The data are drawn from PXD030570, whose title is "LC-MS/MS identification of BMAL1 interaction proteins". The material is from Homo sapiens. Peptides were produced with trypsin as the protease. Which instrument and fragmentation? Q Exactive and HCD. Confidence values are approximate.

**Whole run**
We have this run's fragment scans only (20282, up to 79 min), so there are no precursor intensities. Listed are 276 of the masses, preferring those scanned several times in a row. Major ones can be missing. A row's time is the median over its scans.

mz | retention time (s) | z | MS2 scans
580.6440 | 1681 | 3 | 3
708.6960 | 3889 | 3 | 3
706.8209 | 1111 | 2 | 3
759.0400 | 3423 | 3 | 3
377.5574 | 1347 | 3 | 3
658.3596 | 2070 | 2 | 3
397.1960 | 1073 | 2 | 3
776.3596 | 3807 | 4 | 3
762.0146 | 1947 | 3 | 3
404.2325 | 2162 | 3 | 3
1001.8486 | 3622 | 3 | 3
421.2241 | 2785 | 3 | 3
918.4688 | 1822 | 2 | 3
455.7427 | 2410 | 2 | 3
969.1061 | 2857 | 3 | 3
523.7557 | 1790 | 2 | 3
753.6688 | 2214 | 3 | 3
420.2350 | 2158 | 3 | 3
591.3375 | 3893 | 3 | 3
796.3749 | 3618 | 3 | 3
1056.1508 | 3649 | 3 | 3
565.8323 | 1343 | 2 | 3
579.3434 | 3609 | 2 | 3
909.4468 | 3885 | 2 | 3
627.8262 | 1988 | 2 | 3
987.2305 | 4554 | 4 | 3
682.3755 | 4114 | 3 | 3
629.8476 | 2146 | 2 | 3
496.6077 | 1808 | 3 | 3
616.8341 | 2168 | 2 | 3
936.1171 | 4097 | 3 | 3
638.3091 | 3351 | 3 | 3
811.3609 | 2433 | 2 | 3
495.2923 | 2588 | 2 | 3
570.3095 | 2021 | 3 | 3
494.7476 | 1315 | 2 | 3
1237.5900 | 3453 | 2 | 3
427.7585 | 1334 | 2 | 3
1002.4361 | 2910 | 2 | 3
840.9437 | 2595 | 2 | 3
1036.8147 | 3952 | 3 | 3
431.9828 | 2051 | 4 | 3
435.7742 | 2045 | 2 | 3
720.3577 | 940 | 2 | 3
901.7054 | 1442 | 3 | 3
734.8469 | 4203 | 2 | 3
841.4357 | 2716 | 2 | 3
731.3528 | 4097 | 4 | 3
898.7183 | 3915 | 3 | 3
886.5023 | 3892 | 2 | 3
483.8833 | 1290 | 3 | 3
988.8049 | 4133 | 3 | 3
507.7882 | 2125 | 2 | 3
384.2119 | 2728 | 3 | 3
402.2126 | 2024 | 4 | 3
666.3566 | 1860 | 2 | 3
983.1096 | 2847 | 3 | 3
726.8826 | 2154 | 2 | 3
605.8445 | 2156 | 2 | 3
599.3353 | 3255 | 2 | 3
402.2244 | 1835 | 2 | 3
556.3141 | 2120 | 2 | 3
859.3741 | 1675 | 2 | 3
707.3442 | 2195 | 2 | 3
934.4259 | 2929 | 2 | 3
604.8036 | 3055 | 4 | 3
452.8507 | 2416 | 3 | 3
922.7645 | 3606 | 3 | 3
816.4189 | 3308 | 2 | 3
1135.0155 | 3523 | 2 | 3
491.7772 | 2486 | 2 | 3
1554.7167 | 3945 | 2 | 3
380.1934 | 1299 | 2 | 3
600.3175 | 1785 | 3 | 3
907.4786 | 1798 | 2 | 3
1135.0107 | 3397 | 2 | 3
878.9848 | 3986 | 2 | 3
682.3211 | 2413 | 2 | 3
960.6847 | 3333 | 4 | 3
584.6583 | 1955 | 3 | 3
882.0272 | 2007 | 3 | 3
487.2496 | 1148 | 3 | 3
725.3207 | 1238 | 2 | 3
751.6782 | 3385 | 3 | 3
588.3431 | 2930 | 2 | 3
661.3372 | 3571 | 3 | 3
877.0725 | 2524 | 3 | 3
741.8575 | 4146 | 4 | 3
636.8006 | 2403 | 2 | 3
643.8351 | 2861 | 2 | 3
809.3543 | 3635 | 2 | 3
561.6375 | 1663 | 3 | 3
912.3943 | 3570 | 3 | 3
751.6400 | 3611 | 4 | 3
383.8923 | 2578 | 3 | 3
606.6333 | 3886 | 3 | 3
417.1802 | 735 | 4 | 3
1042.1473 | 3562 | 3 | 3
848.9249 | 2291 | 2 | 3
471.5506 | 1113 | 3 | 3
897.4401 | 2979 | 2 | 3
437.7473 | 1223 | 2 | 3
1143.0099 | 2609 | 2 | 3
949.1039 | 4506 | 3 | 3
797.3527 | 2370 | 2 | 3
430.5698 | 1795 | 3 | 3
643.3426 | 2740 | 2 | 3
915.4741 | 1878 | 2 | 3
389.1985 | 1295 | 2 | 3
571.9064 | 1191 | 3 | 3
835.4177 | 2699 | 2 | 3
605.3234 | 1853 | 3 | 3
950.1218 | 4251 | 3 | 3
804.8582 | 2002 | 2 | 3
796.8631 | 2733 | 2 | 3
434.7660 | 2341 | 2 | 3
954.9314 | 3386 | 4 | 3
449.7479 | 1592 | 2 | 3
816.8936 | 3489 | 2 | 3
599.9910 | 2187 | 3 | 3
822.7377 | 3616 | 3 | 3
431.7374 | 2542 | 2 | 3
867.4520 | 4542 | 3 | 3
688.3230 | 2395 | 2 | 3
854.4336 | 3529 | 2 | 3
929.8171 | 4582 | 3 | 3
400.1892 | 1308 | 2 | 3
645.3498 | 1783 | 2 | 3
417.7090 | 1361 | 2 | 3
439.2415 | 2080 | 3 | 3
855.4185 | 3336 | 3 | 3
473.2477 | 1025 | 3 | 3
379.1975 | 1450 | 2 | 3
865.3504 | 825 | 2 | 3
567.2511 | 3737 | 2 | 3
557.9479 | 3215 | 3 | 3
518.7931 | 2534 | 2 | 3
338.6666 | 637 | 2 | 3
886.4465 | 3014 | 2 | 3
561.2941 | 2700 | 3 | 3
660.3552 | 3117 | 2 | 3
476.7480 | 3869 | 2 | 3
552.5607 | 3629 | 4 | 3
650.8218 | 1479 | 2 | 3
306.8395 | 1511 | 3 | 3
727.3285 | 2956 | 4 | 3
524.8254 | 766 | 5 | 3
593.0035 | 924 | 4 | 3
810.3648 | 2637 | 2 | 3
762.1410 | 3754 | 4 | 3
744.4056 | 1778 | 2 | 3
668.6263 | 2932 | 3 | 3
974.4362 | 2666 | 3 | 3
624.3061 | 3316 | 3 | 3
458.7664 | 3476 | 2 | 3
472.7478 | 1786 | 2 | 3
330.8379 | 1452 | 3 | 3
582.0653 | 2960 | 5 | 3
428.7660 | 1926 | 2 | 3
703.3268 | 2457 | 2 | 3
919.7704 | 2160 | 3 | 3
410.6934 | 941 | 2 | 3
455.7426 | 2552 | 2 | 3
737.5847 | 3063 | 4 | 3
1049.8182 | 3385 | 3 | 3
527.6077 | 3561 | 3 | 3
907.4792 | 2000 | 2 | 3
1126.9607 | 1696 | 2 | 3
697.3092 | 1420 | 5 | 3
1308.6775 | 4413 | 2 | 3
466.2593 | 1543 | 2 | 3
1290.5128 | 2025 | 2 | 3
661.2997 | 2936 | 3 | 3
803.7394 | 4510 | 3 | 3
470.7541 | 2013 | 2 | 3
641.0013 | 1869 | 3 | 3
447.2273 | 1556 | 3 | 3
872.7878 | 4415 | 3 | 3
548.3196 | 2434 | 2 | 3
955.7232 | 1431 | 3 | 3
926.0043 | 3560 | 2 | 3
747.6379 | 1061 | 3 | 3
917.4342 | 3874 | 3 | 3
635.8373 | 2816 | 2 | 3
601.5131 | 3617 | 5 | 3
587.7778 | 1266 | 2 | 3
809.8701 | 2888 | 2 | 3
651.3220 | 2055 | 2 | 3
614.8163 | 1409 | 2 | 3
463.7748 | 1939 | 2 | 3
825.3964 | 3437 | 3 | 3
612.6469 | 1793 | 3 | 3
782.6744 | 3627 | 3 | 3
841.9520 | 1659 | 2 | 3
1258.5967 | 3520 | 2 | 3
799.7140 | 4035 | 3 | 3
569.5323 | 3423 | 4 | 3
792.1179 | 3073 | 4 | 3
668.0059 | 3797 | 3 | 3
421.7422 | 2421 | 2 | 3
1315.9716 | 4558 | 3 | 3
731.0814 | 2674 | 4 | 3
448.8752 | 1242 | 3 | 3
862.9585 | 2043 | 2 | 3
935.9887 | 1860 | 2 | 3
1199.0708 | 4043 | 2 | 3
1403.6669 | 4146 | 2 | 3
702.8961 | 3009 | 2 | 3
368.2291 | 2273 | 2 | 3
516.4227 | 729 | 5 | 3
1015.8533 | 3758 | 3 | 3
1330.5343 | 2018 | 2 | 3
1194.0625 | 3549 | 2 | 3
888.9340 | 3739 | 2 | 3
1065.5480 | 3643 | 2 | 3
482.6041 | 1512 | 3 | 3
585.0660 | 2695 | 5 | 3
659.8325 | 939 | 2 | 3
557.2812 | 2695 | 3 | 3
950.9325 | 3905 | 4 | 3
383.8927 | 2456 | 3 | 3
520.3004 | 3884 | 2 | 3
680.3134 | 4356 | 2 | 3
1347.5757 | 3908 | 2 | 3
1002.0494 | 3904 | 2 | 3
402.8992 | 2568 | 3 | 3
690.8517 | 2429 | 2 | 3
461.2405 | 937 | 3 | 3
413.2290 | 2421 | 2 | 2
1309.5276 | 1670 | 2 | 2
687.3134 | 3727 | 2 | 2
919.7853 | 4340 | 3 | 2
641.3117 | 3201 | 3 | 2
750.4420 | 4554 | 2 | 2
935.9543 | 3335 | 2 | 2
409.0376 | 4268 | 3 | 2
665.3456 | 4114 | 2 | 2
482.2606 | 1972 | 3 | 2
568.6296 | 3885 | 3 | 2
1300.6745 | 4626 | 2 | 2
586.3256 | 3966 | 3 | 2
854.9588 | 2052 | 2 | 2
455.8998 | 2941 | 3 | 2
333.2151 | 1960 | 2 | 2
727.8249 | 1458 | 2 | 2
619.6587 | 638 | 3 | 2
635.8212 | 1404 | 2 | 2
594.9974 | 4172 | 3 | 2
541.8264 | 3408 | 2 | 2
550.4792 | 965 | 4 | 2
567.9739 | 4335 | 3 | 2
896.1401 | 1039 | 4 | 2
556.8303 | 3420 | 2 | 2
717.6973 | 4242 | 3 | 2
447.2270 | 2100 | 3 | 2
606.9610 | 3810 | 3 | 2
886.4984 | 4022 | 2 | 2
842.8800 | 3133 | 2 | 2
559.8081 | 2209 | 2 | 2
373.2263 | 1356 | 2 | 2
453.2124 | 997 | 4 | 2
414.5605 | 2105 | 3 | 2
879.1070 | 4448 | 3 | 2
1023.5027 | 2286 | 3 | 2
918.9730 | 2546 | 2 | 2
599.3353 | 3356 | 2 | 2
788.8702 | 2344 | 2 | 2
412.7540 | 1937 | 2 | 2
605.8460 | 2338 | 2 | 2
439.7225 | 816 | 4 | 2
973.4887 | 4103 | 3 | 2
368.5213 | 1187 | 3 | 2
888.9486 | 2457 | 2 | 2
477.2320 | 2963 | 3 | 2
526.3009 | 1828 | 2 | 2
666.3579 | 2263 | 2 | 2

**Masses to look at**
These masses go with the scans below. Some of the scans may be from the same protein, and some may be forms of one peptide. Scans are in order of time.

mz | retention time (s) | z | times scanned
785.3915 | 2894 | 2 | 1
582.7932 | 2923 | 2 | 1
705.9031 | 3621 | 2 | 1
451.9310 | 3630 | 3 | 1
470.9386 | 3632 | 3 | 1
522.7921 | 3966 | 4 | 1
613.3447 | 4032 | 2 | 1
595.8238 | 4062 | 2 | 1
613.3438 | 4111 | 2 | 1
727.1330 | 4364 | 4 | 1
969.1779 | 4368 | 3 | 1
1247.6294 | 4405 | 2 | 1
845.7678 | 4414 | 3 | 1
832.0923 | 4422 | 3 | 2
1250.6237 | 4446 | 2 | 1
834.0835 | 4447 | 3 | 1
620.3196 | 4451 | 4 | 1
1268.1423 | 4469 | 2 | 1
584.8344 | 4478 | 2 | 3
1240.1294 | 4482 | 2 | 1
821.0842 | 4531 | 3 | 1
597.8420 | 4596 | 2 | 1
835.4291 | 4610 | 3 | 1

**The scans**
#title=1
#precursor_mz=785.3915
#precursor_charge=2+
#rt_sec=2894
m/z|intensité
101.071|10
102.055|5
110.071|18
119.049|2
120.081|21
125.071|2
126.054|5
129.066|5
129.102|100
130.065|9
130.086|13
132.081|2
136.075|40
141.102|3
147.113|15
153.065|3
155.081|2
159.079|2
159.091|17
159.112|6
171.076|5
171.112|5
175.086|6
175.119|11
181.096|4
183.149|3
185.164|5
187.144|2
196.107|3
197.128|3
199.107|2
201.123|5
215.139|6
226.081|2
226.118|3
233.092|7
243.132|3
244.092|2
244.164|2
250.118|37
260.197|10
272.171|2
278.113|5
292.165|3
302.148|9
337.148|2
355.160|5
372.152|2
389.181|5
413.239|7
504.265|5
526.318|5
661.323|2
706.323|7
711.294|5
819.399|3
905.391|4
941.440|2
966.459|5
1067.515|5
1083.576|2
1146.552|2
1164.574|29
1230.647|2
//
Best match: NYKPTFLSDDELK (confidence 99%)
From: Basic helix-loop-helix ARNT-like protein 1 (BMAL1, O00327)
Identified fragments:
ion	m/z
Imm-E	102.055
Imm-F	120.081
y1-H2O	129.102
y1-NH3	130.086
Imm-Y	136.075
y1	147.113
a2	250.118
y2	260.197
b2	278.113
b3-NH3	389.181
y4	504.265
y6	706.323
y7	819.399
y8	966.459
y9	1067.515
y10-H2O	1146.552
y10	1164.574

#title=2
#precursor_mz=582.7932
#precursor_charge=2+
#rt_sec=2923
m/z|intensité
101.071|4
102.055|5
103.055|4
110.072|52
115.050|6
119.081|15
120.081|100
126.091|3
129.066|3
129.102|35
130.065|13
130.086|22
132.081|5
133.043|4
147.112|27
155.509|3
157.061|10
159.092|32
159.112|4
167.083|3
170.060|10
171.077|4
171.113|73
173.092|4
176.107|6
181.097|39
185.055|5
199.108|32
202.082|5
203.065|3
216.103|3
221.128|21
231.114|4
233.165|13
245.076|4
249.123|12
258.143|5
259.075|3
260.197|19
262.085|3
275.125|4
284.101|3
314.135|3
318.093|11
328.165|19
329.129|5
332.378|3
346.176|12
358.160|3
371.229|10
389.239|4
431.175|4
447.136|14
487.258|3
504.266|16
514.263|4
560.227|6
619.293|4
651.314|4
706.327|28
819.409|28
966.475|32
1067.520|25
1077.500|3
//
Relative to scan 1, the neutral mass is about 405.20 Da lighter. The peaks in common include scan 1's y1, y2, y4, y6, y7, y8 and y9.
Best match: PTFLSDDELK (confidence 99%)
From: Basic helix-loop-helix ARNT-like protein 1 (BMAL1, O00327)
Identified fragments:
ion	m/z
Imm-E	102.055
Imm-F	120.081
y1-H2O	129.102
y1-NH3	130.086
y1	147.112
a2	171.113
b2-H2O	181.097
internal-SD-H2O	185.055
b2	199.108
internal-SD	203.065
internal-TF-CO	221.128
internal-TF-H2O	231.114
internal-DE	245.076
internal-TF	249.123
y2	260.197
internal-SDD	318.093
b3-H2O	328.165
b3	346.176
internal-DEL	358.160
y3-H2O	371.229
y3	389.239
internal-LSDD	431.175
internal-SDDE	447.136
y4	504.266
y5	619.293
y6	706.327
y7	819.409
y8	966.475
y9	1067.520

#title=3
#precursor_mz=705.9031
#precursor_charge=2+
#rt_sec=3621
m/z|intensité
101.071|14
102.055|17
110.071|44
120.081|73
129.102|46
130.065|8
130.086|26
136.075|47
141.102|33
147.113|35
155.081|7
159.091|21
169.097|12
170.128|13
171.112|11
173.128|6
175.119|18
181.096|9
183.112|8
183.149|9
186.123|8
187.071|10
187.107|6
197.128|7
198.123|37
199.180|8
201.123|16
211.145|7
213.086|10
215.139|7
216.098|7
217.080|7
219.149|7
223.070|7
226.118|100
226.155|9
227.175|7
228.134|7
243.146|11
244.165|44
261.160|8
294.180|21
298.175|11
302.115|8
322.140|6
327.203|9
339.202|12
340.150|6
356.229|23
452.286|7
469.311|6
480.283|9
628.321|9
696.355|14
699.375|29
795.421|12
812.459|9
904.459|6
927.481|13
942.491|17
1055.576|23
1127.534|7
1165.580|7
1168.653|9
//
Best match: GK[Carbamidomethyl]ILFVSESVFK (confidence 40%); alternatively [Carbamidomethyl]-GKILFVSESVFK (confidence 30%)
The site of the modification is ambiguous.
From: Basic helix-loop-helix ARNT-like protein 1 (BMAL1, O00327), if the peptide is right
Identified fragments (top candidate):
ion	m/z
Imm-E	102.055
Imm-F	120.081
y1-H2O	129.102
y1-NH3	130.086
y1	147.113
b2-NH3	226.118
b2	243.146
y2	294.180
b3-NH3	339.202
b3	356.229
b4-NH3	452.286
b4	469.311
y4	480.283
y6	696.355
y7	795.421
y8	942.491
y9	1055.576
y10	1168.653

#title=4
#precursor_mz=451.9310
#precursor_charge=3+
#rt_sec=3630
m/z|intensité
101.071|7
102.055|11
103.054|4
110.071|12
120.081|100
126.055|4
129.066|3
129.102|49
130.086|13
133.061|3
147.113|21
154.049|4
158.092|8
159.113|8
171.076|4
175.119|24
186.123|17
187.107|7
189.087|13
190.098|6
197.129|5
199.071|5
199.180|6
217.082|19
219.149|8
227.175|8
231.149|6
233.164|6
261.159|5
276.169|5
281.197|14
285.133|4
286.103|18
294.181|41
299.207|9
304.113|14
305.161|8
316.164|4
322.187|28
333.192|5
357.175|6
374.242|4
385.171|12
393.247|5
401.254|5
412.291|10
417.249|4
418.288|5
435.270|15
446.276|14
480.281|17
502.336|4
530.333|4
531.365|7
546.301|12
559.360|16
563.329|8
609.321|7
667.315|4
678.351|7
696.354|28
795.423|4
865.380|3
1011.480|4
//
Best match: GKILFVSESVFK (confidence 99%)
From: Basic helix-loop-helix ARNT-like protein 1 (BMAL1, O00327)
Identified fragments:
ion	m/z
Imm-E	102.055
Imm-F	120.081
y1-H2O	129.102
y1-NH3	130.086
y1	147.113
internal-VS-CO	159.113
b2	186.123
internal-VS	187.107
internal-SE-CO	189.087
y3++	197.129
internal-SE-H2O	199.071
internal-IL-CO	199.180
internal-SE	217.082
internal-IL	227.175
internal-LF-CO	233.164
internal-LF	261.159
y2-H2O	276.169
b3-H2O	281.197
internal-SES-H2O	286.103
y2	294.181
b3	299.207
internal-SES	304.113
internal-ILF	374.242
y3	393.247
b4	412.291
y4	480.281
internal-KILF	502.336
a5	531.365
b5	559.360
y5	609.321
y6-H2O	678.351
y6	696.354
y7	795.423

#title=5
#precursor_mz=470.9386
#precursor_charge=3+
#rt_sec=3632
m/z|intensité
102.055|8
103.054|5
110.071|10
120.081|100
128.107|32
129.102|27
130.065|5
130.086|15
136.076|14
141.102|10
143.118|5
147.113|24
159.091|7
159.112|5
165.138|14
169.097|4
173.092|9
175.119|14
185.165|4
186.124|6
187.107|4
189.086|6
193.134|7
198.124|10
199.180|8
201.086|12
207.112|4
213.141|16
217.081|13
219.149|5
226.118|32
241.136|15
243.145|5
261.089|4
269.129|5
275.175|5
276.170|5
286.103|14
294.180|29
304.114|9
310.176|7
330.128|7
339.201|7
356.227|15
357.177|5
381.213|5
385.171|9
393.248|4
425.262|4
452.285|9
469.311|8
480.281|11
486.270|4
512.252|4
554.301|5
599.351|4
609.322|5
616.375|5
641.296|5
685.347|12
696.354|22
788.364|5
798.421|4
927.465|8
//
Against scan 4, the neutral mass is about 57.02 Da heavier. Shared peaks include scan 4's y1, y2, y3, y4, y5 and y6. Shifted by that mass: that scan's b2 to 243.145, b3 to 356.227, b4 to 469.311, b5 to 616.375.
Best match: [Carbamidomethyl]-GKILFVSESVFK (confidence 50%); alternatively GK[Carbamidomethyl]ILFVSESVFK (confidence 20%)
The site of the modification is ambiguous.
From: Basic helix-loop-helix ARNT-like protein 1 (BMAL1, O00327), if the peptide is right
Identified fragments (top candidate):
ion	m/z
Imm-E	102.055
Imm-F	120.081
y1-H2O	129.102
y1-NH3	130.086
y1	147.113
internal-VS-CO	159.112
internal-VS-H2O	169.097
internal-VS	187.107
internal-SE-CO	189.086
internal-SE	217.081
b2-NH3	226.118
b2	243.145
y2-H2O	276.170
internal-SES-H2O	286.103
y2	294.180
internal-SES	304.114
b3-NH3	339.201
b3	356.227
y3	393.248
b4-NH3	452.285
b4	469.311
y4	480.281
b5-NH3	599.351
y5	609.322
b5	616.375
y6	696.354

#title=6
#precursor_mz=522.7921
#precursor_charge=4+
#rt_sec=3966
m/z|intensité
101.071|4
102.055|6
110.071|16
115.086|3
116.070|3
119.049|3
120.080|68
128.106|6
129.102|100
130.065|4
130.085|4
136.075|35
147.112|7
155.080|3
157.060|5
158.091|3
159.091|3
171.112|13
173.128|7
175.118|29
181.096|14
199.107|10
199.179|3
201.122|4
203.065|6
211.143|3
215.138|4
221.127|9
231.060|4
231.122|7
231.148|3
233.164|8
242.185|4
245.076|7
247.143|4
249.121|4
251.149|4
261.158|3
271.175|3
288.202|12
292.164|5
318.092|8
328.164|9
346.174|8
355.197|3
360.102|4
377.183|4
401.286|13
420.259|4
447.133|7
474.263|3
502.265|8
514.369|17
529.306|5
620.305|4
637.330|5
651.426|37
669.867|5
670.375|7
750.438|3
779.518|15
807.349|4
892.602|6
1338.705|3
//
Best match: YKPTFLSDDELKHLILR (confidence 98%)
From: Basic helix-loop-helix ARNT-like protein 1 (BMAL1, O00327)
Identified fragments:
ion	m/z
Imm-E	102.055
Imm-H	110.071
Imm-F	120.080
Imm-Y	136.075
y1-NH3	158.091
internal-PT-CO	171.112
internal-LS-CO	173.128
y1	175.118
internal-PT-H2O	181.096
internal-PT	199.107
internal-LS	201.122
internal-SD	203.065
internal-TF-CO	221.127
internal-DD	231.060
internal-FL-CO	233.164
internal-LK	242.185
internal-DE	245.076
internal-TF	249.121
internal-HL	251.149
internal-FL	261.158
y2-NH3	271.175
y2	288.202
b2	292.164
internal-SDD	318.092
internal-PTF-H2O	328.164
internal-PTF	346.174
internal-DDE	360.102
y3	401.286
internal-SDDE	447.133
y4	514.369
b5-NH3	620.305
b5	637.330
y5	651.426
y11++	669.867
y11++ 13C	670.375
y6	779.518
y7	892.602

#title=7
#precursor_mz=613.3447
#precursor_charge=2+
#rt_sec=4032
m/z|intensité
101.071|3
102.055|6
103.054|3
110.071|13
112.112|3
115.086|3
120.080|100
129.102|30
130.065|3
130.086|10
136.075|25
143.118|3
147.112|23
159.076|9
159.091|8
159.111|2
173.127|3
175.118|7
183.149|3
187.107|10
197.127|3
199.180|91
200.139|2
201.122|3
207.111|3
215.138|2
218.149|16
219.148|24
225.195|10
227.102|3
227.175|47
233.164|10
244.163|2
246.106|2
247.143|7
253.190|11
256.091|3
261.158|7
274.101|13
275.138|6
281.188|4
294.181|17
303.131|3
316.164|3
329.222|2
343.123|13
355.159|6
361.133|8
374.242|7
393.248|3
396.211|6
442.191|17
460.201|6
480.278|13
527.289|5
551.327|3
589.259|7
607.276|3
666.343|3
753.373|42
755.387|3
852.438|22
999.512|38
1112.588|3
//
Against scan 4, the neutral mass is about 128.10 Da lighter. Recurring here: that scan's y1, y2, y3 and y4.
Best match: ILFVSE[Carbamidomethyl]SVFK (confidence 90%)
From: Basic helix-loop-helix ARNT-like protein 1 (BMAL1, O00327)
Identified fragments:
ion	m/z
Imm-F	120.080
y1-H2O	129.102
y1-NH3	130.086
y1	147.112
internal-VS-CO	159.111
internal-VS	187.107
a2	199.180
internal-FV-CO	219.148
b2	227.175
internal-LF-CO	233.164
internal-SE[Carbamidomethyl]-CO	246.106
internal-FV	247.143
internal-SE[Carbamidomethyl]-H2O	256.091
internal-LF	261.158
internal-SE[Carbamidomethyl]	274.101
y2	294.181
internal-SE[Carbamidomethyl]S-H2O	343.123
internal-SE[Carbamidomethyl]S	361.133
b3	374.242
y3	393.248
internal-VSE[Carbamidomethyl]S	460.201
y4	480.278
y5	666.343
y6	753.373
y7	852.438
y8	999.512
y9	1112.588

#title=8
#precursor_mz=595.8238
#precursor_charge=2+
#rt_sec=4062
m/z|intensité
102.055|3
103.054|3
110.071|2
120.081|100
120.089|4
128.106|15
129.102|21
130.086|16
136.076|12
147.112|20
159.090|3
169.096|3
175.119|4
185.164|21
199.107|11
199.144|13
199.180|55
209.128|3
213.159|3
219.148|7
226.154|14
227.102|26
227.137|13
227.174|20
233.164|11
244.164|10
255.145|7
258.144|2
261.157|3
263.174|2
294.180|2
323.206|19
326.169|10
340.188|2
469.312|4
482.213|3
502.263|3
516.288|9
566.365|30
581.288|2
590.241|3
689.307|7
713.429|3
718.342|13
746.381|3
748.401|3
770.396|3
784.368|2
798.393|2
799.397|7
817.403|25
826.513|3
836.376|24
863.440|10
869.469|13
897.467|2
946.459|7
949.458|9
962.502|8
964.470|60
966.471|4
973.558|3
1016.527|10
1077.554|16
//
Relative to scan 7, the neutral mass is about 35.04 Da lighter. Shared peaks include scan 7's b2, y1 and y2. Moved by the same mass: scan 7's y6 to 718.342, y7 to 817.403, y8 to 964.470, y9 to 1077.554.
Best match: ILFVSESVFK with a sodium ion in place of a proton (+21.982 Da) (unlocalised) (confidence 90%)
From: Basic helix-loop-helix ARNT-like protein 1 (BMAL1, O00327)
Identified fragments:
ion	m/z
Imm-F	120.081
y1-H2O	129.102
y1-NH3	130.086
y1	147.112
a2	199.180
b2	227.174
internal-LF-CO	233.164
internal-LF	261.157
y2	294.180
y6	718.342
b7	798.393
y7-H2O	799.397
y7	817.403
a8	869.469
b8	897.467
y8-H2O	946.459
y8	964.470
y9	1077.554

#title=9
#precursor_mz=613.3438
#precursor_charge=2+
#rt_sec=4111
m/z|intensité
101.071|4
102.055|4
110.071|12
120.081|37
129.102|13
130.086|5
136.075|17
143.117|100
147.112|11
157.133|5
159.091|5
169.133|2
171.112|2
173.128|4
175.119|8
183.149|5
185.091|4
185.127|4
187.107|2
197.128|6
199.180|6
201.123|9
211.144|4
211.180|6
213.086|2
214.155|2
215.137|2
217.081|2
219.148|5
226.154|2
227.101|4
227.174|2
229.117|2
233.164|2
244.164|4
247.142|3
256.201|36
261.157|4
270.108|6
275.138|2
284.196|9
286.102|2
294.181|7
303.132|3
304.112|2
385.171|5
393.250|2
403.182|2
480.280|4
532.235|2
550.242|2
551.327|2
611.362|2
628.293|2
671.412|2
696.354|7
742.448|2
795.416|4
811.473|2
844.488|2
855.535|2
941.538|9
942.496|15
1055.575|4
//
The same precursor as scan 7. A modification may sit on another residue here, which would move the fragments between the two sites. Shared peaks include scan 7's y1, y2, y3 and y4.
Best match: [Carbamidomethyl]-ILFVSESVFK (confidence 90%)
From: Basic helix-loop-helix ARNT-like protein 1 (BMAL1, O00327)
Identified fragments:
ion	m/z
Imm-E	102.055
Imm-F	120.081
y1-H2O	129.102
y1-NH3	130.086
a1	143.117
y1	147.112
b1	171.112
internal-VS	187.107
internal-SE	217.081
internal-FV-CO	219.148
internal-LF-CO	233.164
internal-FV	247.142
a2	256.201
internal-LF	261.157
b2	284.196
internal-SES-H2O	286.102
y2	294.181
internal-SES	304.112
y3	393.250
internal-VSES	403.182
y4	480.280
y6	696.354
y7	795.416
y8	942.496
y9	1055.575

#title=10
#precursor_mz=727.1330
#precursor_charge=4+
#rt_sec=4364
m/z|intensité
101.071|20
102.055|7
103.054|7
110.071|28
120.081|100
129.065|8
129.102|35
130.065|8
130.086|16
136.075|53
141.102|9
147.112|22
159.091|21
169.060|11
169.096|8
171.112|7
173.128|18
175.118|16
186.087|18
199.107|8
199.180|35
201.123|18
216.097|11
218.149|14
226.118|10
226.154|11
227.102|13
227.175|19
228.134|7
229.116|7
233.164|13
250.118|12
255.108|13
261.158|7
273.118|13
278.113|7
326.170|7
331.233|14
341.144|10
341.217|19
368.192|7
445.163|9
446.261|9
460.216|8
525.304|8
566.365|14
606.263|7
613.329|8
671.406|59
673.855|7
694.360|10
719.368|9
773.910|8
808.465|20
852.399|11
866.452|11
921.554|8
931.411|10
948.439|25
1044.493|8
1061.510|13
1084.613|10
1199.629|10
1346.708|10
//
Best match: ILNYSQNDLIGQSLFDYLHPKDIAK (confidence 99%)
From: Basic helix-loop-helix ARNT-like protein 1 (BMAL1, O00327)
Identified fragments:
ion	m/z
Imm-Q	101.071
Imm-H	110.071
Imm-F	120.081
y1-H2O	129.102
y1-NH3	130.086
Imm-Y	136.075
y1	147.112
internal-IG	171.112
internal-GQ	186.087
a2	199.180
y2-NH3	201.123
internal-SQ	216.097
y2	218.149
internal-PK	226.154
b2	227.175
internal-LN	228.134
internal-DL	229.116
internal-LF-CO	233.164
internal-NY-CO	250.118
internal-GQS-H2O	255.108
internal-LF	261.158
internal-GQS	273.118
internal-NY	278.113
y3	331.233
b3	341.217
internal-SQND	445.163
y4	446.261
internal-PKDIA	525.304
y6	671.406
y11++	673.855
b6	719.368
y13++	773.910
y7	808.465
y15++	866.452
y8	921.554
b8-NH3	931.411
b8	948.439
b9-NH3	1044.493
y9	1084.613
y10	1199.629
y11	1346.708

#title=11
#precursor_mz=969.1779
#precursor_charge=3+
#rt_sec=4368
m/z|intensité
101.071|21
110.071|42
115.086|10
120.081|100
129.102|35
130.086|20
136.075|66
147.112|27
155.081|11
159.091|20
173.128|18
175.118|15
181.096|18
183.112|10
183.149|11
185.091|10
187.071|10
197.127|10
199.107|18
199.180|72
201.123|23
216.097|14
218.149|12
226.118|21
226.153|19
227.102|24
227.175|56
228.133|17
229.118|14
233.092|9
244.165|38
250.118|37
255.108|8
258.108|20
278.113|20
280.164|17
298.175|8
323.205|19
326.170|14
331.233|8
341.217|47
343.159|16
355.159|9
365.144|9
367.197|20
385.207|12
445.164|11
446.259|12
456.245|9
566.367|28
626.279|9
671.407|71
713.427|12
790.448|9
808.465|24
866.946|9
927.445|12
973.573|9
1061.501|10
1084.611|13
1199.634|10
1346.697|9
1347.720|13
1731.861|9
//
Same neutral mass as scan 10, in a different charge state and at about the same time. Shared peaks include that scan's y2, y3, y4, y6, y7, y9, y10 and y11.
Best match: ILNYSQNDLIGQSLFDYLHPKDIAK (confidence 90%)
From: Basic helix-loop-helix ARNT-like protein 1 (BMAL1, O00327)
Identified fragments:
ion	m/z
Imm-Q	101.071
Imm-H	110.071
Imm-F	120.081
y1-H2O	129.102
y1-NH3	130.086
Imm-Y	136.075
y1	147.112
a2	199.180
y2-NH3	201.123
internal-SQ	216.097
y2	218.149
internal-PK	226.153
b2	227.175
internal-LN	228.133
internal-DL	229.118
internal-NY-CO	250.118
internal-NY	278.113
b3-H2O	323.205
y3	331.233
b3	341.217
internal-NDL	343.159
internal-NYS	365.144
internal-SQND	445.164
y4	446.259
internal-NDLI	456.245
y6	671.407
y7-H2O	790.448
y7	808.465
y9	1084.611
y10	1199.634
y11	1346.697

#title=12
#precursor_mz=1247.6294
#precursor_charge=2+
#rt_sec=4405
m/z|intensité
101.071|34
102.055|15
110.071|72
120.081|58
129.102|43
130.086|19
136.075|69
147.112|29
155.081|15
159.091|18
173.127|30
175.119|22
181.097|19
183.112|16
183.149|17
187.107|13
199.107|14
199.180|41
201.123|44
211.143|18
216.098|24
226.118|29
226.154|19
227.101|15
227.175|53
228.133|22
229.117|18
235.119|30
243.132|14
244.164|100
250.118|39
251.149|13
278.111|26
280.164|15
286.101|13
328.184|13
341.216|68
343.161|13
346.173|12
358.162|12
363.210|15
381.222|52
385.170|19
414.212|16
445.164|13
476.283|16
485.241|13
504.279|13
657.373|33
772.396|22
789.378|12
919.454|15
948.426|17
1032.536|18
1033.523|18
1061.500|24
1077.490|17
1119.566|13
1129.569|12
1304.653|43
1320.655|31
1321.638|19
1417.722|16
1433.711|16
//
Best match: unidentified

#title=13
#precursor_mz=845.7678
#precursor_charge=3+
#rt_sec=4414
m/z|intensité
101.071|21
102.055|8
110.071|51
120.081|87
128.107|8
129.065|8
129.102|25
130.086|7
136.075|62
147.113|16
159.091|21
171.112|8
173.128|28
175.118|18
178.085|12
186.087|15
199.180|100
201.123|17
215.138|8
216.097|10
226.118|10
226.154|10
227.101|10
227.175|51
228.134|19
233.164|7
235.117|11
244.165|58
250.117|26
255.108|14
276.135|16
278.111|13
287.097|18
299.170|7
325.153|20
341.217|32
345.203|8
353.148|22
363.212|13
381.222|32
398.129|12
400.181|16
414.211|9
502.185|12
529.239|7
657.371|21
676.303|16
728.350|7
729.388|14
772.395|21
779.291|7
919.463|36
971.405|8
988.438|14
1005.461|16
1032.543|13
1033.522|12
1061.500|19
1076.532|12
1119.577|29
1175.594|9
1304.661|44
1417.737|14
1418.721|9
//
Compared with scan 10, this peptide measures about 370.22 Da lighter. Recurring here: scan 10's b2, b3 and y1.
Best match: ILNYSQND[Carbamidomethyl]LIGQSLFDYLHPK (confidence 60%)
From: Basic helix-loop-helix ARNT-like protein 1 (BMAL1, O00327), if the peptide is right
Identified fragments:
ion	m/z
Imm-Q	101.071
Imm-H	110.071
Imm-F	120.081
y1-H2O	129.102
y1-NH3	130.086
Imm-Y	136.075
y1	147.113
internal-IG	171.112
internal-SL-CO	173.128
internal-GQ	186.087
a2	199.180
internal-SL	201.123
internal-SQ	216.097
y2-H2O	226.154
b2	227.175
internal-LN	228.134
internal-HP	235.117
y2	244.165
internal-NY-CO	250.117
internal-NY	278.111
internal-ND[Carbamidomethyl]	287.097
internal-IGQ	299.170
b3	341.217
y3-H2O	363.212
y3	381.222
internal-ND[Carbamidomethyl]L	400.181
internal-YLH	414.211
internal-SQND[Carbamidomethyl]	502.185
internal-DYLH	529.239
y5	657.371
y6	772.395
y7	919.463
b8-NH3	988.438
b8	1005.461
y8	1032.543
y9	1119.577
y11	1304.661
y12	1417.737

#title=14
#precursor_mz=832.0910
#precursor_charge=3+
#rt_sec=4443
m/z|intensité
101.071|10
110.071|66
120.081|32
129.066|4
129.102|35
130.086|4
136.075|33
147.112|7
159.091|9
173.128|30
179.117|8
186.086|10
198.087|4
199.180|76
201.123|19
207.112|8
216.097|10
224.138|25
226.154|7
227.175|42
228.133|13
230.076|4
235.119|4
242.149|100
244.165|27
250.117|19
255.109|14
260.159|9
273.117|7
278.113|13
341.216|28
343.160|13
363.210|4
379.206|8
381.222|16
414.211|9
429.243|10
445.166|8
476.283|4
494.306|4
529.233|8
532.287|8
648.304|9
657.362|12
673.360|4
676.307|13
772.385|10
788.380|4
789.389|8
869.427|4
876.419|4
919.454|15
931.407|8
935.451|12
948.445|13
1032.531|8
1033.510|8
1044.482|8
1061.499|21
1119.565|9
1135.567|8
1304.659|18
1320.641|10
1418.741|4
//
Best match: not identified

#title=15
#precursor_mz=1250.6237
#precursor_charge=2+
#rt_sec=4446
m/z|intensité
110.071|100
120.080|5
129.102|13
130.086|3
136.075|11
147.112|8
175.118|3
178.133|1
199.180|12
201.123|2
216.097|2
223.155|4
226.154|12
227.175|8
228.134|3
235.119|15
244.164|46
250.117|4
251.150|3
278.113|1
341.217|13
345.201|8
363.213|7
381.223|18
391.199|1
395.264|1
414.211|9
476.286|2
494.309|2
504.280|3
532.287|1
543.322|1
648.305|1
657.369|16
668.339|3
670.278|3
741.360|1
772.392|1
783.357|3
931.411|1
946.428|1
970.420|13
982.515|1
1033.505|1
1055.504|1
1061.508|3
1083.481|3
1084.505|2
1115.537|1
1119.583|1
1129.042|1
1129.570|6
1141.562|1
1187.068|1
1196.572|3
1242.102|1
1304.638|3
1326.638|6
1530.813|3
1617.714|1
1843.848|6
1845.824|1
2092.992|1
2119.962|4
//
Relative to scan 10, this peptide measures about 405.27 Da lighter. The peaks in common include that scan's b2, b3 and y1.
Best match: ILNYSQNDLIGQSLFDYLHPK + a sodium ion in place of a proton (+21.982 Da) (site open) (confidence 90%)
From: Basic helix-loop-helix ARNT-like protein 1 (BMAL1, O00327)
Identified fragments:
ion	m/z
Imm-H	110.071
Imm-F	120.080
y1-H2O	129.102
y1-NH3	130.086
Imm-Y	136.075
y1	147.112
a2	199.180
internal-SL	201.123
internal-SQ	216.097
internal-LH-CO	223.155
y2-H2O	226.154
b2	227.175
internal-LN	228.134
internal-HP	235.119
y2	244.164
internal-NY-CO	250.117
internal-LH	251.150
internal-NY	278.113
b3	341.217
y3-H2O	363.213
y3	381.223
internal-YLH	414.211
a4	476.286
y4	494.309
b4	504.280
y5	657.369
y6	772.392
b8	970.420
y9	1119.583
b19++	1129.042
p-NH3++	1242.102
y13	1530.813

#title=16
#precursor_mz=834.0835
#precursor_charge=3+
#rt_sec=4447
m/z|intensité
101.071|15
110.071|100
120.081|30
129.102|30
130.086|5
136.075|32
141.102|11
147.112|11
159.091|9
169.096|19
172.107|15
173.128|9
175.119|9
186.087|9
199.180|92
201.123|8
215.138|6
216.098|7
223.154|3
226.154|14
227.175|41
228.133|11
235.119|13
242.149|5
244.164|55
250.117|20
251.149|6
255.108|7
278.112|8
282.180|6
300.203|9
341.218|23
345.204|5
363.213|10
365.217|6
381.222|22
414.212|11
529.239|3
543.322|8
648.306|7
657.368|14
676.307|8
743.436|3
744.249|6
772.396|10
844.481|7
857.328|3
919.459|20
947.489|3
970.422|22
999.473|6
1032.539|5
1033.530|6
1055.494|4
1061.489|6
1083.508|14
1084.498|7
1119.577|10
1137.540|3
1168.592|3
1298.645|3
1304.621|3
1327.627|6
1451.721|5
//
The same neutral mass as scan 15, in a different charge state and at about the same time. Recurring here: scan 15's b3, b8, y1, y2, y3, y5, y6 and y9.
Best match: ILNYSQNDLIGQSLFDYLHPK, carrying a sodium ion in place of a proton (+21.982 Da) at an undetermined site (confidence 90%)
From: Basic helix-loop-helix ARNT-like protein 1 (BMAL1, O00327)
Identified fragments:
ion	m/z
Imm-Q	101.071
Imm-H	110.071
Imm-F	120.081
y1-H2O	129.102
y1-NH3	130.086
Imm-Y	136.075
y1	147.112
internal-SL-CO	173.128
internal-GQ	186.087
a2	199.180
internal-SL	201.123
internal-SQ	216.098
internal-LH-CO	223.154
y2-H2O	226.154
b2	227.175
internal-LN	228.133
internal-HP	235.119
y2	244.164
internal-NY-CO	250.117
internal-LH	251.149
internal-NY	278.112
b3	341.218
y3-H2O	363.213
y3	381.222
internal-YLH	414.212
internal-DYLH	529.239
y5	657.368
y6	772.396
y7	919.459
b8	970.422
y8	1032.539
b9	1083.508
y9	1119.577
y19++	1137.540

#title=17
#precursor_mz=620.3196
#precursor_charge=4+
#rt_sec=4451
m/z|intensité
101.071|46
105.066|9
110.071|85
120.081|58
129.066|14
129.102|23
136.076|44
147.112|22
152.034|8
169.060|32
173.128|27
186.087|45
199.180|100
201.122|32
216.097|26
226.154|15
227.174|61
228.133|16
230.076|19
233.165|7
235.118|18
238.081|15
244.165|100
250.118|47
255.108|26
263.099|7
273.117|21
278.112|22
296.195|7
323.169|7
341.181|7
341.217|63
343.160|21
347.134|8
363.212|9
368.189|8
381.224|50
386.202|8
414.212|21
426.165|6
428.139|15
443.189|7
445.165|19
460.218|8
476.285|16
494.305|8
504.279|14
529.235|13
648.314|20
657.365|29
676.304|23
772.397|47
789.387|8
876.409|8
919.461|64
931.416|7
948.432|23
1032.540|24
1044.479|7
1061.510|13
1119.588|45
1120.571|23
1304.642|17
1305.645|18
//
Against scan 16, this peptide measures about 21.98 Da lighter. The peaks in common include scan 16's y1, y2, y3, y5, y6, y7, y8 and y9. Moved by the same mass: that scan's b8 to 948.432, b9 to 1061.510.
Best match: ILNYSQNDLIGQSLFDYLHPK (confidence 99%)
From: Basic helix-loop-helix ARNT-like protein 1 (BMAL1, O00327)
Identified fragments:
ion	m/z
Imm-Q	101.071
Imm-H	110.071
Imm-F	120.081
y1-H2O	129.102
Imm-Y	136.076
y1	147.112
internal-SL-CO	173.128
internal-GQ	186.087
a2	199.180
internal-SL	201.122
internal-SQ	216.097
y2-H2O	226.154
b2	227.174
internal-LN	228.133
internal-ND	230.076
internal-HP	235.118
y2	244.165
internal-NY-CO	250.118
internal-GQS-H2O	255.108
internal-FD	263.099
internal-GQS	273.117
internal-NY	278.112
b3	341.217
internal-NDL	343.160
y3-H2O	363.212
y3	381.224
internal-IGQS	386.202
internal-YLH	414.212
internal-FDY	426.165
internal-SQND	445.165
a4	476.285
y4	494.305
b4	504.279
internal-DYLH	529.235
y5	657.365
y6	772.397
y7	919.461
b8-NH3	931.416
b8	948.432
y8	1032.540
b9-NH3	1044.479
b9	1061.510
y9	1119.588
y11	1304.642
y11 13C	1305.645

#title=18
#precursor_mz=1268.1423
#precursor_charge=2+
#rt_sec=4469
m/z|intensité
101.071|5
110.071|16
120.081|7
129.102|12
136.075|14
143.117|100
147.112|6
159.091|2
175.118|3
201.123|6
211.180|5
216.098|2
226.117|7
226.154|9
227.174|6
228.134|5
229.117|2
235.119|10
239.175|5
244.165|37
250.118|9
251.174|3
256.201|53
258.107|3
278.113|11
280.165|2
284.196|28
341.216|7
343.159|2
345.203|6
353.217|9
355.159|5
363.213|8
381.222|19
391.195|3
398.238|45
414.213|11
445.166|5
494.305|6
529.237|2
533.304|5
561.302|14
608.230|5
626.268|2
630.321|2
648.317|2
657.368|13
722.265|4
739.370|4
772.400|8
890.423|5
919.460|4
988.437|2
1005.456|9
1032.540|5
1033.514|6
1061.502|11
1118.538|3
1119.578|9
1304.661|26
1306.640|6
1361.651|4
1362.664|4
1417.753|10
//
Relative to scan 17, this peptide measures about 57.02 Da heavier. The peaks in common include scan 17's y3, y4, y5, y6, y7, y8, y9 and y11. Shifted by that mass: scan 17's b2 to 284.196, b3 to 398.238, b4 to 561.302, b8 to 1005.456, b9 to 1118.538.
Best match: [Carbamidomethyl]-ILNYSQNDLIGQSLFDYLHPK (confidence 75%)
From: Basic helix-loop-helix ARNT-like protein 1 (BMAL1, O00327), if the peptide is right
Identified fragments:
ion	m/z
Imm-Q	101.071
Imm-H	110.071
Imm-F	120.081
y1-H2O	129.102
Imm-Y	136.075
a1	143.117
y1	147.112
internal-SL	201.123
internal-SQ	216.098
y2-H2O	226.154
internal-LI	227.174
internal-LN	228.134
internal-DL	229.117
internal-HP	235.119
y2	244.165
internal-NY-CO	250.118
a2	256.201
internal-NY	278.113
b2	284.196
internal-NDL	343.159
y3-H2O	363.213
y3	381.222
internal-LNY	391.195
b3	398.238
internal-YLH	414.213
internal-SQND	445.166
y4	494.305
internal-DYLH	529.237
a4	533.304
b4	561.302
b5-H2O	630.321
y5	657.368
y6	772.400
b7	890.423
y7	919.460
b8-NH3	988.437
b8	1005.456
y8	1032.540
b9	1118.538
y9	1119.578
y11	1304.661
y12	1417.753

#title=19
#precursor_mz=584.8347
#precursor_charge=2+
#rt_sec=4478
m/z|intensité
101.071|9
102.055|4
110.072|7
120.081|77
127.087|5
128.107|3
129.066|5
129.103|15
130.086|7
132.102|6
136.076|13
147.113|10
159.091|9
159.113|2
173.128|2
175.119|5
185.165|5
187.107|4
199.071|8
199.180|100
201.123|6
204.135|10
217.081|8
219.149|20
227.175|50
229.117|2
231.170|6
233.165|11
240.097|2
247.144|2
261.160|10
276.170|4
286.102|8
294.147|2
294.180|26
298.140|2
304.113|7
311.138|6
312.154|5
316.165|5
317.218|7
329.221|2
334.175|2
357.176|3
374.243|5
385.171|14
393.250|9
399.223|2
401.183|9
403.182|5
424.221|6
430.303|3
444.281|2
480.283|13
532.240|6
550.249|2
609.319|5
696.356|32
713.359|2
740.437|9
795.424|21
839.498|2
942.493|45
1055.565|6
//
Relative to scan 9, this peptide measures about 57.02 Da lighter. Recurring here: scan 9's y1, y2, y3, y4, y6, y7 and y8. Shifted by that mass: that scan's b2 to 227.175.
Best match: ILFVSESVFK (confidence 99%)
From: Basic helix-loop-helix ARNT-like protein 1 (BMAL1, O00327)
Identified fragments:
ion	m/z
Imm-E	102.055
Imm-F	120.081
y1-H2O	129.103
y1-NH3	130.086
y1	147.113
internal-VS-CO	159.113
internal-VS	187.107
internal-SE-H2O	199.071
a2	199.180
internal-SE	217.081
internal-FV-CO	219.149
b2	227.175
internal-LF-CO	233.165
internal-FV	247.144
internal-LF	261.160
y2-H2O	276.170
internal-SES-H2O	286.102
y2	294.180
internal-SES	304.113
internal-FVS-H2O	316.165
internal-FVS	334.175
b3	374.243
y3	393.250
internal-VSES	403.182
y4	480.283
y5	609.319
y6	696.356
y7	795.424
y8	942.493

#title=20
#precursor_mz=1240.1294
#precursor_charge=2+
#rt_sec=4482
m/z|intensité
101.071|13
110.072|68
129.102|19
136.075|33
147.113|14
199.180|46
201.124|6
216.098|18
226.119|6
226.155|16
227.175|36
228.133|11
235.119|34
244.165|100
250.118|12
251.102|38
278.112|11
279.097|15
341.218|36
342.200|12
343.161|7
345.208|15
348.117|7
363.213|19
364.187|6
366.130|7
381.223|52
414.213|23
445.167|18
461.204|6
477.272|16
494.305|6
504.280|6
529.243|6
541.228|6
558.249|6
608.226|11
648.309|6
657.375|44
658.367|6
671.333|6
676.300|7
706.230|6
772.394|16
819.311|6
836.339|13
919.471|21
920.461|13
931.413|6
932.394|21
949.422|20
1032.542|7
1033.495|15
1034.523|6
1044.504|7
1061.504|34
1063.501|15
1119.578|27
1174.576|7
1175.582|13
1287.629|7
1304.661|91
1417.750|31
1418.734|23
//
Compared with scan 17, this peptide measures about 0.99 Da heavier. Shared peaks include scan 17's y3, y4, y5, y6, y7, y8, y9 and y11. Shifted by that mass: that scan's b8 to 949.422.
Best match: ILNYSQN[Deamidated]DLIGQSLFDYLHPK (confidence 60%); alternatively ILNYSQ[Deamidated]NDLIGQSLFDYLHPK (confidence 35%)
The site of the modification is ambiguous.
From: Basic helix-loop-helix ARNT-like protein 1 (BMAL1, O00327)
Identified fragments (top candidate):
ion	m/z
Imm-Q	101.071
Imm-H	110.072
y1-H2O	129.102
Imm-Y	136.075
y1	147.113
a2	199.180
internal-SL	201.124
internal-SQ	216.098
y2-H2O	226.155
b2	227.175
internal-LN	228.133
internal-HP	235.119
y2	244.165
internal-NY-CO	250.118
internal-YS	251.102
internal-NY	278.112
internal-DY	279.097
b3	341.218
internal-DLI	342.200
y3-H2O	363.213
y3	381.223
internal-YLH	414.213
y4	494.305
b4	504.280
internal-DYLH	529.243
y5	657.375
y6	772.394
y7	919.471
b8-H2O	931.413
b8-NH3	932.394
b8	949.422
y8	1032.542
b9-H2O	1044.504
y18-NH3++	1061.504
y9	1119.578
y20-H2O++	1174.576
b10	1175.582
y11-NH3	1287.629
y11	1304.661
y12	1417.750

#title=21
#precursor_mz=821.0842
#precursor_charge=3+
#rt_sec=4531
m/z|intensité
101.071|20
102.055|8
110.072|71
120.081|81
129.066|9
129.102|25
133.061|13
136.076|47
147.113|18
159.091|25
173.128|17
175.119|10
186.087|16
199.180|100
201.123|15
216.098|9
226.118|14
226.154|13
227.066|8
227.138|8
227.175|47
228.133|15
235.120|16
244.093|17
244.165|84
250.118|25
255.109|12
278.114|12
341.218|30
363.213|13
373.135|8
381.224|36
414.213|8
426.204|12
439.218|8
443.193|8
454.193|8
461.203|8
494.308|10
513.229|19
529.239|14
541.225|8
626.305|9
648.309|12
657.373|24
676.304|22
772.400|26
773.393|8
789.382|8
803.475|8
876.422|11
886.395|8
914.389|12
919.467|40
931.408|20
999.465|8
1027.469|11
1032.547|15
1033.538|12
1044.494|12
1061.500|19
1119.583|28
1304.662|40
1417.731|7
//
Best match: ILNYSQN[Ammonia-loss]DLIGQSLFDYLHPK (confidence 45%); alternatively ILNYSQ[Ammonia-loss]NDLIGQSLFDYLHPK (confidence 25%)
The site of the modification is ambiguous.
From: Basic helix-loop-helix ARNT-like protein 1 (BMAL1, O00327), if the peptide is right
Identified fragments (top candidate):
ion	m/z
Imm-Q	101.071
Imm-H	110.072
Imm-F	120.081
y1-H2O	129.102
Imm-Y	136.076
y1	147.113
internal-SL-CO	173.128
internal-GQ	186.087
a2	199.180
internal-SL	201.123
internal-SQ	216.098
y2-H2O	226.154
y2-NH3	227.138
b2	227.175
internal-LN	228.133
internal-HP	235.120
y2	244.165
internal-NY-CO	250.118
internal-NY	278.114
b3	341.218
y3-H2O	363.213
y3	381.224
internal-YLH	414.213
internal-N[Ammonia-loss]DLI	439.218
internal-QN[Ammonia-loss]DL	454.193
y4	494.308
internal-DYLH	529.239
y5	657.373
y6	772.400
b8-NH3	914.389
y7	919.467
b8	931.408
b9-NH3	1027.469
y8	1032.547
b9	1044.494
y9	1119.583
y11	1304.662

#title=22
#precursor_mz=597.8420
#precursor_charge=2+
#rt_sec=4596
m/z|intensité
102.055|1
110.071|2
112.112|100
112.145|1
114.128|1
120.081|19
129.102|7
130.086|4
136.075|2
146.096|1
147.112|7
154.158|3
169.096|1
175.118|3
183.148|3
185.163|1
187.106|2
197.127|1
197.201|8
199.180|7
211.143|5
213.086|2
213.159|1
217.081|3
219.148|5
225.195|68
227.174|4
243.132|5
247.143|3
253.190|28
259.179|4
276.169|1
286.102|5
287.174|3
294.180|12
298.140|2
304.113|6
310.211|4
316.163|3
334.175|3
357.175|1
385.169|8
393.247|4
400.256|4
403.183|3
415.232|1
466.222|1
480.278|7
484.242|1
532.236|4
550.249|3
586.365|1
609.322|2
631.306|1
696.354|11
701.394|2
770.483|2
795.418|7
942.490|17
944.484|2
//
Compared with scan 19, the neutral mass is about 26.01 Da heavier. The peaks in common include that scan's y1, y2, y3, y4, y5, y6, y7 and y8. Shifted by that mass: scan 19's b2 to 253.190, b3 to 400.256.
Best match: [Delta:H(2)C(2)]-ILFVSESVFK (confidence 85%)
From: Basic helix-loop-helix ARNT-like protein 1 (BMAL1, O00327)
Identified fragments:
ion	m/z
Imm-E	102.055
a1	112.112
Imm-F	120.081
y1-H2O	129.102
y1-NH3	130.086
y1	147.112
internal-VS-H2O	169.096
internal-VS	187.106
internal-SE	217.081
internal-FV-CO	219.148
a2	225.195
internal-FV	247.143
b2	253.190
y2-H2O	276.169
internal-SES-H2O	286.102
y2	294.180
internal-SES	304.113
internal-FVS-H2O	316.163
internal-FVS	334.175
y3	393.247
b3	400.256
internal-VSES	403.183
y4	480.278
y5	609.322
y6	696.354
y7	795.418
y8	942.490

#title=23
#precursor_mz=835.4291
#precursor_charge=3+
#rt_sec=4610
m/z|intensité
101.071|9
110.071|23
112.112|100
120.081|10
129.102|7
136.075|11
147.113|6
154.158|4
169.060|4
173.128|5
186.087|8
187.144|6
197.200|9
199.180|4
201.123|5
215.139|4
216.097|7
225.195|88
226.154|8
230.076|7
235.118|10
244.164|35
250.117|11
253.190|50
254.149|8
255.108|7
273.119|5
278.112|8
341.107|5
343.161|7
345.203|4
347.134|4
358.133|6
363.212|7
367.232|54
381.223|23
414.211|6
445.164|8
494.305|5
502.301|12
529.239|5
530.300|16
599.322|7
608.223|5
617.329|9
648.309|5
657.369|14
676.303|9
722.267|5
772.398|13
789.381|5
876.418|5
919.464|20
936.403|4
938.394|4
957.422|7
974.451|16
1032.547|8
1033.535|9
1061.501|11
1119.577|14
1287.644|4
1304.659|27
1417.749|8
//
Against scan 17, the neutral mass is about 26.02 Da heavier. The peaks in common include that scan's y3, y4, y5, y6, y7, y8, y9 and y11. Shifted by that mass: that scan's b2 to 253.190, b3 to 367.232, b4 to 530.300, b8 to 974.451.
Best match: [Delta:H(2)C(2)]-ILNYSQNDLIGQSLFDYLHPK (confidence 90%)
From: Basic helix-loop-helix ARNT-like protein 1 (BMAL1, O00327)
Identified fragments:
ion	m/z
Imm-Q	101.071
Imm-H	110.071
a1	112.112
Imm-F	120.081
y1-H2O	129.102
Imm-Y	136.075
y1	147.113
internal-SL-CO	173.128
internal-GQ	186.087
internal-SL	201.123
internal-SQ	216.097
a2	225.195
y2-H2O	226.154
internal-ND	230.076
internal-HP	235.118
y2	244.164
internal-NY-CO	250.117
b2	253.190
internal-GQS-H2O	255.108
internal-GQS	273.119
internal-NY	278.112
internal-NDL	343.161
internal-QND	358.133
y3-H2O	363.212
b3	367.232
y3	381.223
internal-YLH	414.211
internal-SQND	445.164
y4	494.305
a4	502.301
internal-DYLH	529.239
b4	530.300
b5-H2O	599.322
b5	617.329
y5	657.369
y6	772.398
y7	919.464
b8-NH3	957.422
b8	974.451
y8	1032.547
y9	1119.577
y11	1304.659
y12	1417.749

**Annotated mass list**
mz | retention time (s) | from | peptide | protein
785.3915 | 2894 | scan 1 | NYKPTFLSDDELK | BMAL1
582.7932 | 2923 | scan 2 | PTFLSDDELK | BMAL1
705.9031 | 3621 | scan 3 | GK[Carbamidomethyl]ILFVSESVFK (only a guess) | BMAL1, if the peptide is right
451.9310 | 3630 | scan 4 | GKILFVSESVFK | BMAL1
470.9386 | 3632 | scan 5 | [Carbamidomethyl]-GKILFVSESVFK (uncertain) | BMAL1, if the peptide is right
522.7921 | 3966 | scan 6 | YKPTFLSDDELKHLILR | BMAL1
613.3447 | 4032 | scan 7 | ILFVSE[Carbamidomethyl]SVFK | BMAL1
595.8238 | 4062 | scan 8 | ILFVSESVFK with a sodium ion in place of a proton (+21.982 Da) (unlocalised) | BMAL1
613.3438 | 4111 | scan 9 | [Carbamidomethyl]-ILFVSESVFK | BMAL1
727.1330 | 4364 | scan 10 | ILNYSQNDLIGQSLFDYLHPKDIAK | BMAL1
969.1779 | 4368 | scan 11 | ILNYSQNDLIGQSLFDYLHPKDIAK | BMAL1
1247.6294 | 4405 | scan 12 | unassigned | -
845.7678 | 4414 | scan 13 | ILNYSQND[Carbamidomethyl]LIGQSLFDYLHPK (uncertain) | BMAL1, if the peptide is right
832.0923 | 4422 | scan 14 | unassigned | -
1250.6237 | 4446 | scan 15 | ILNYSQNDLIGQSLFDYLHPK with a sodium ion in place of a proton (+21.982 Da); the site is not settled | BMAL1
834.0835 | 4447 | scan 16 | ILNYSQNDLIGQSLFDYLHPK with a sodium ion in place of a proton (+21.982 Da); the site is not settled | BMAL1
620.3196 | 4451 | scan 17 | ILNYSQNDLIGQSLFDYLHPK | BMAL1
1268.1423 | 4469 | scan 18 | [Carbamidomethyl]-ILNYSQNDLIGQSLFDYLHPK (uncertain) | BMAL1, if the peptide is right
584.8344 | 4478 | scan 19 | ILFVSESVFK | BMAL1
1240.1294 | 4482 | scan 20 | ILNYSQN[Deamidated]DLIGQSLFDYLHPK (site uncertain) | BMAL1
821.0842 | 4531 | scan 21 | ILNYSQN[Ammonia-loss]DLIGQSLFDYLHPK (only a guess) | BMAL1, if the peptide is right
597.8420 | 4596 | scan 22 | [Delta:H(2)C(2)]-ILFVSESVFK | BMAL1
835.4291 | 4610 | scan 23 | [Delta:H(2)C(2)]-ILNYSQNDLIGQSLFDYLHPK | BMAL1

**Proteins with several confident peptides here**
- Scans 1, 2, 4, 6, 7, 8, 9, 10, 11, 15, 16, 17, 19, 20, 22 and 23: 7 peptides of Basic helix-loop-helix ARNT-like protein 1 (BMAL1, O00327). These scans cover residues 136-153 and 167-203 of its 626 residues. Scans 3, 5, 13, 18 and 21 may belong here too.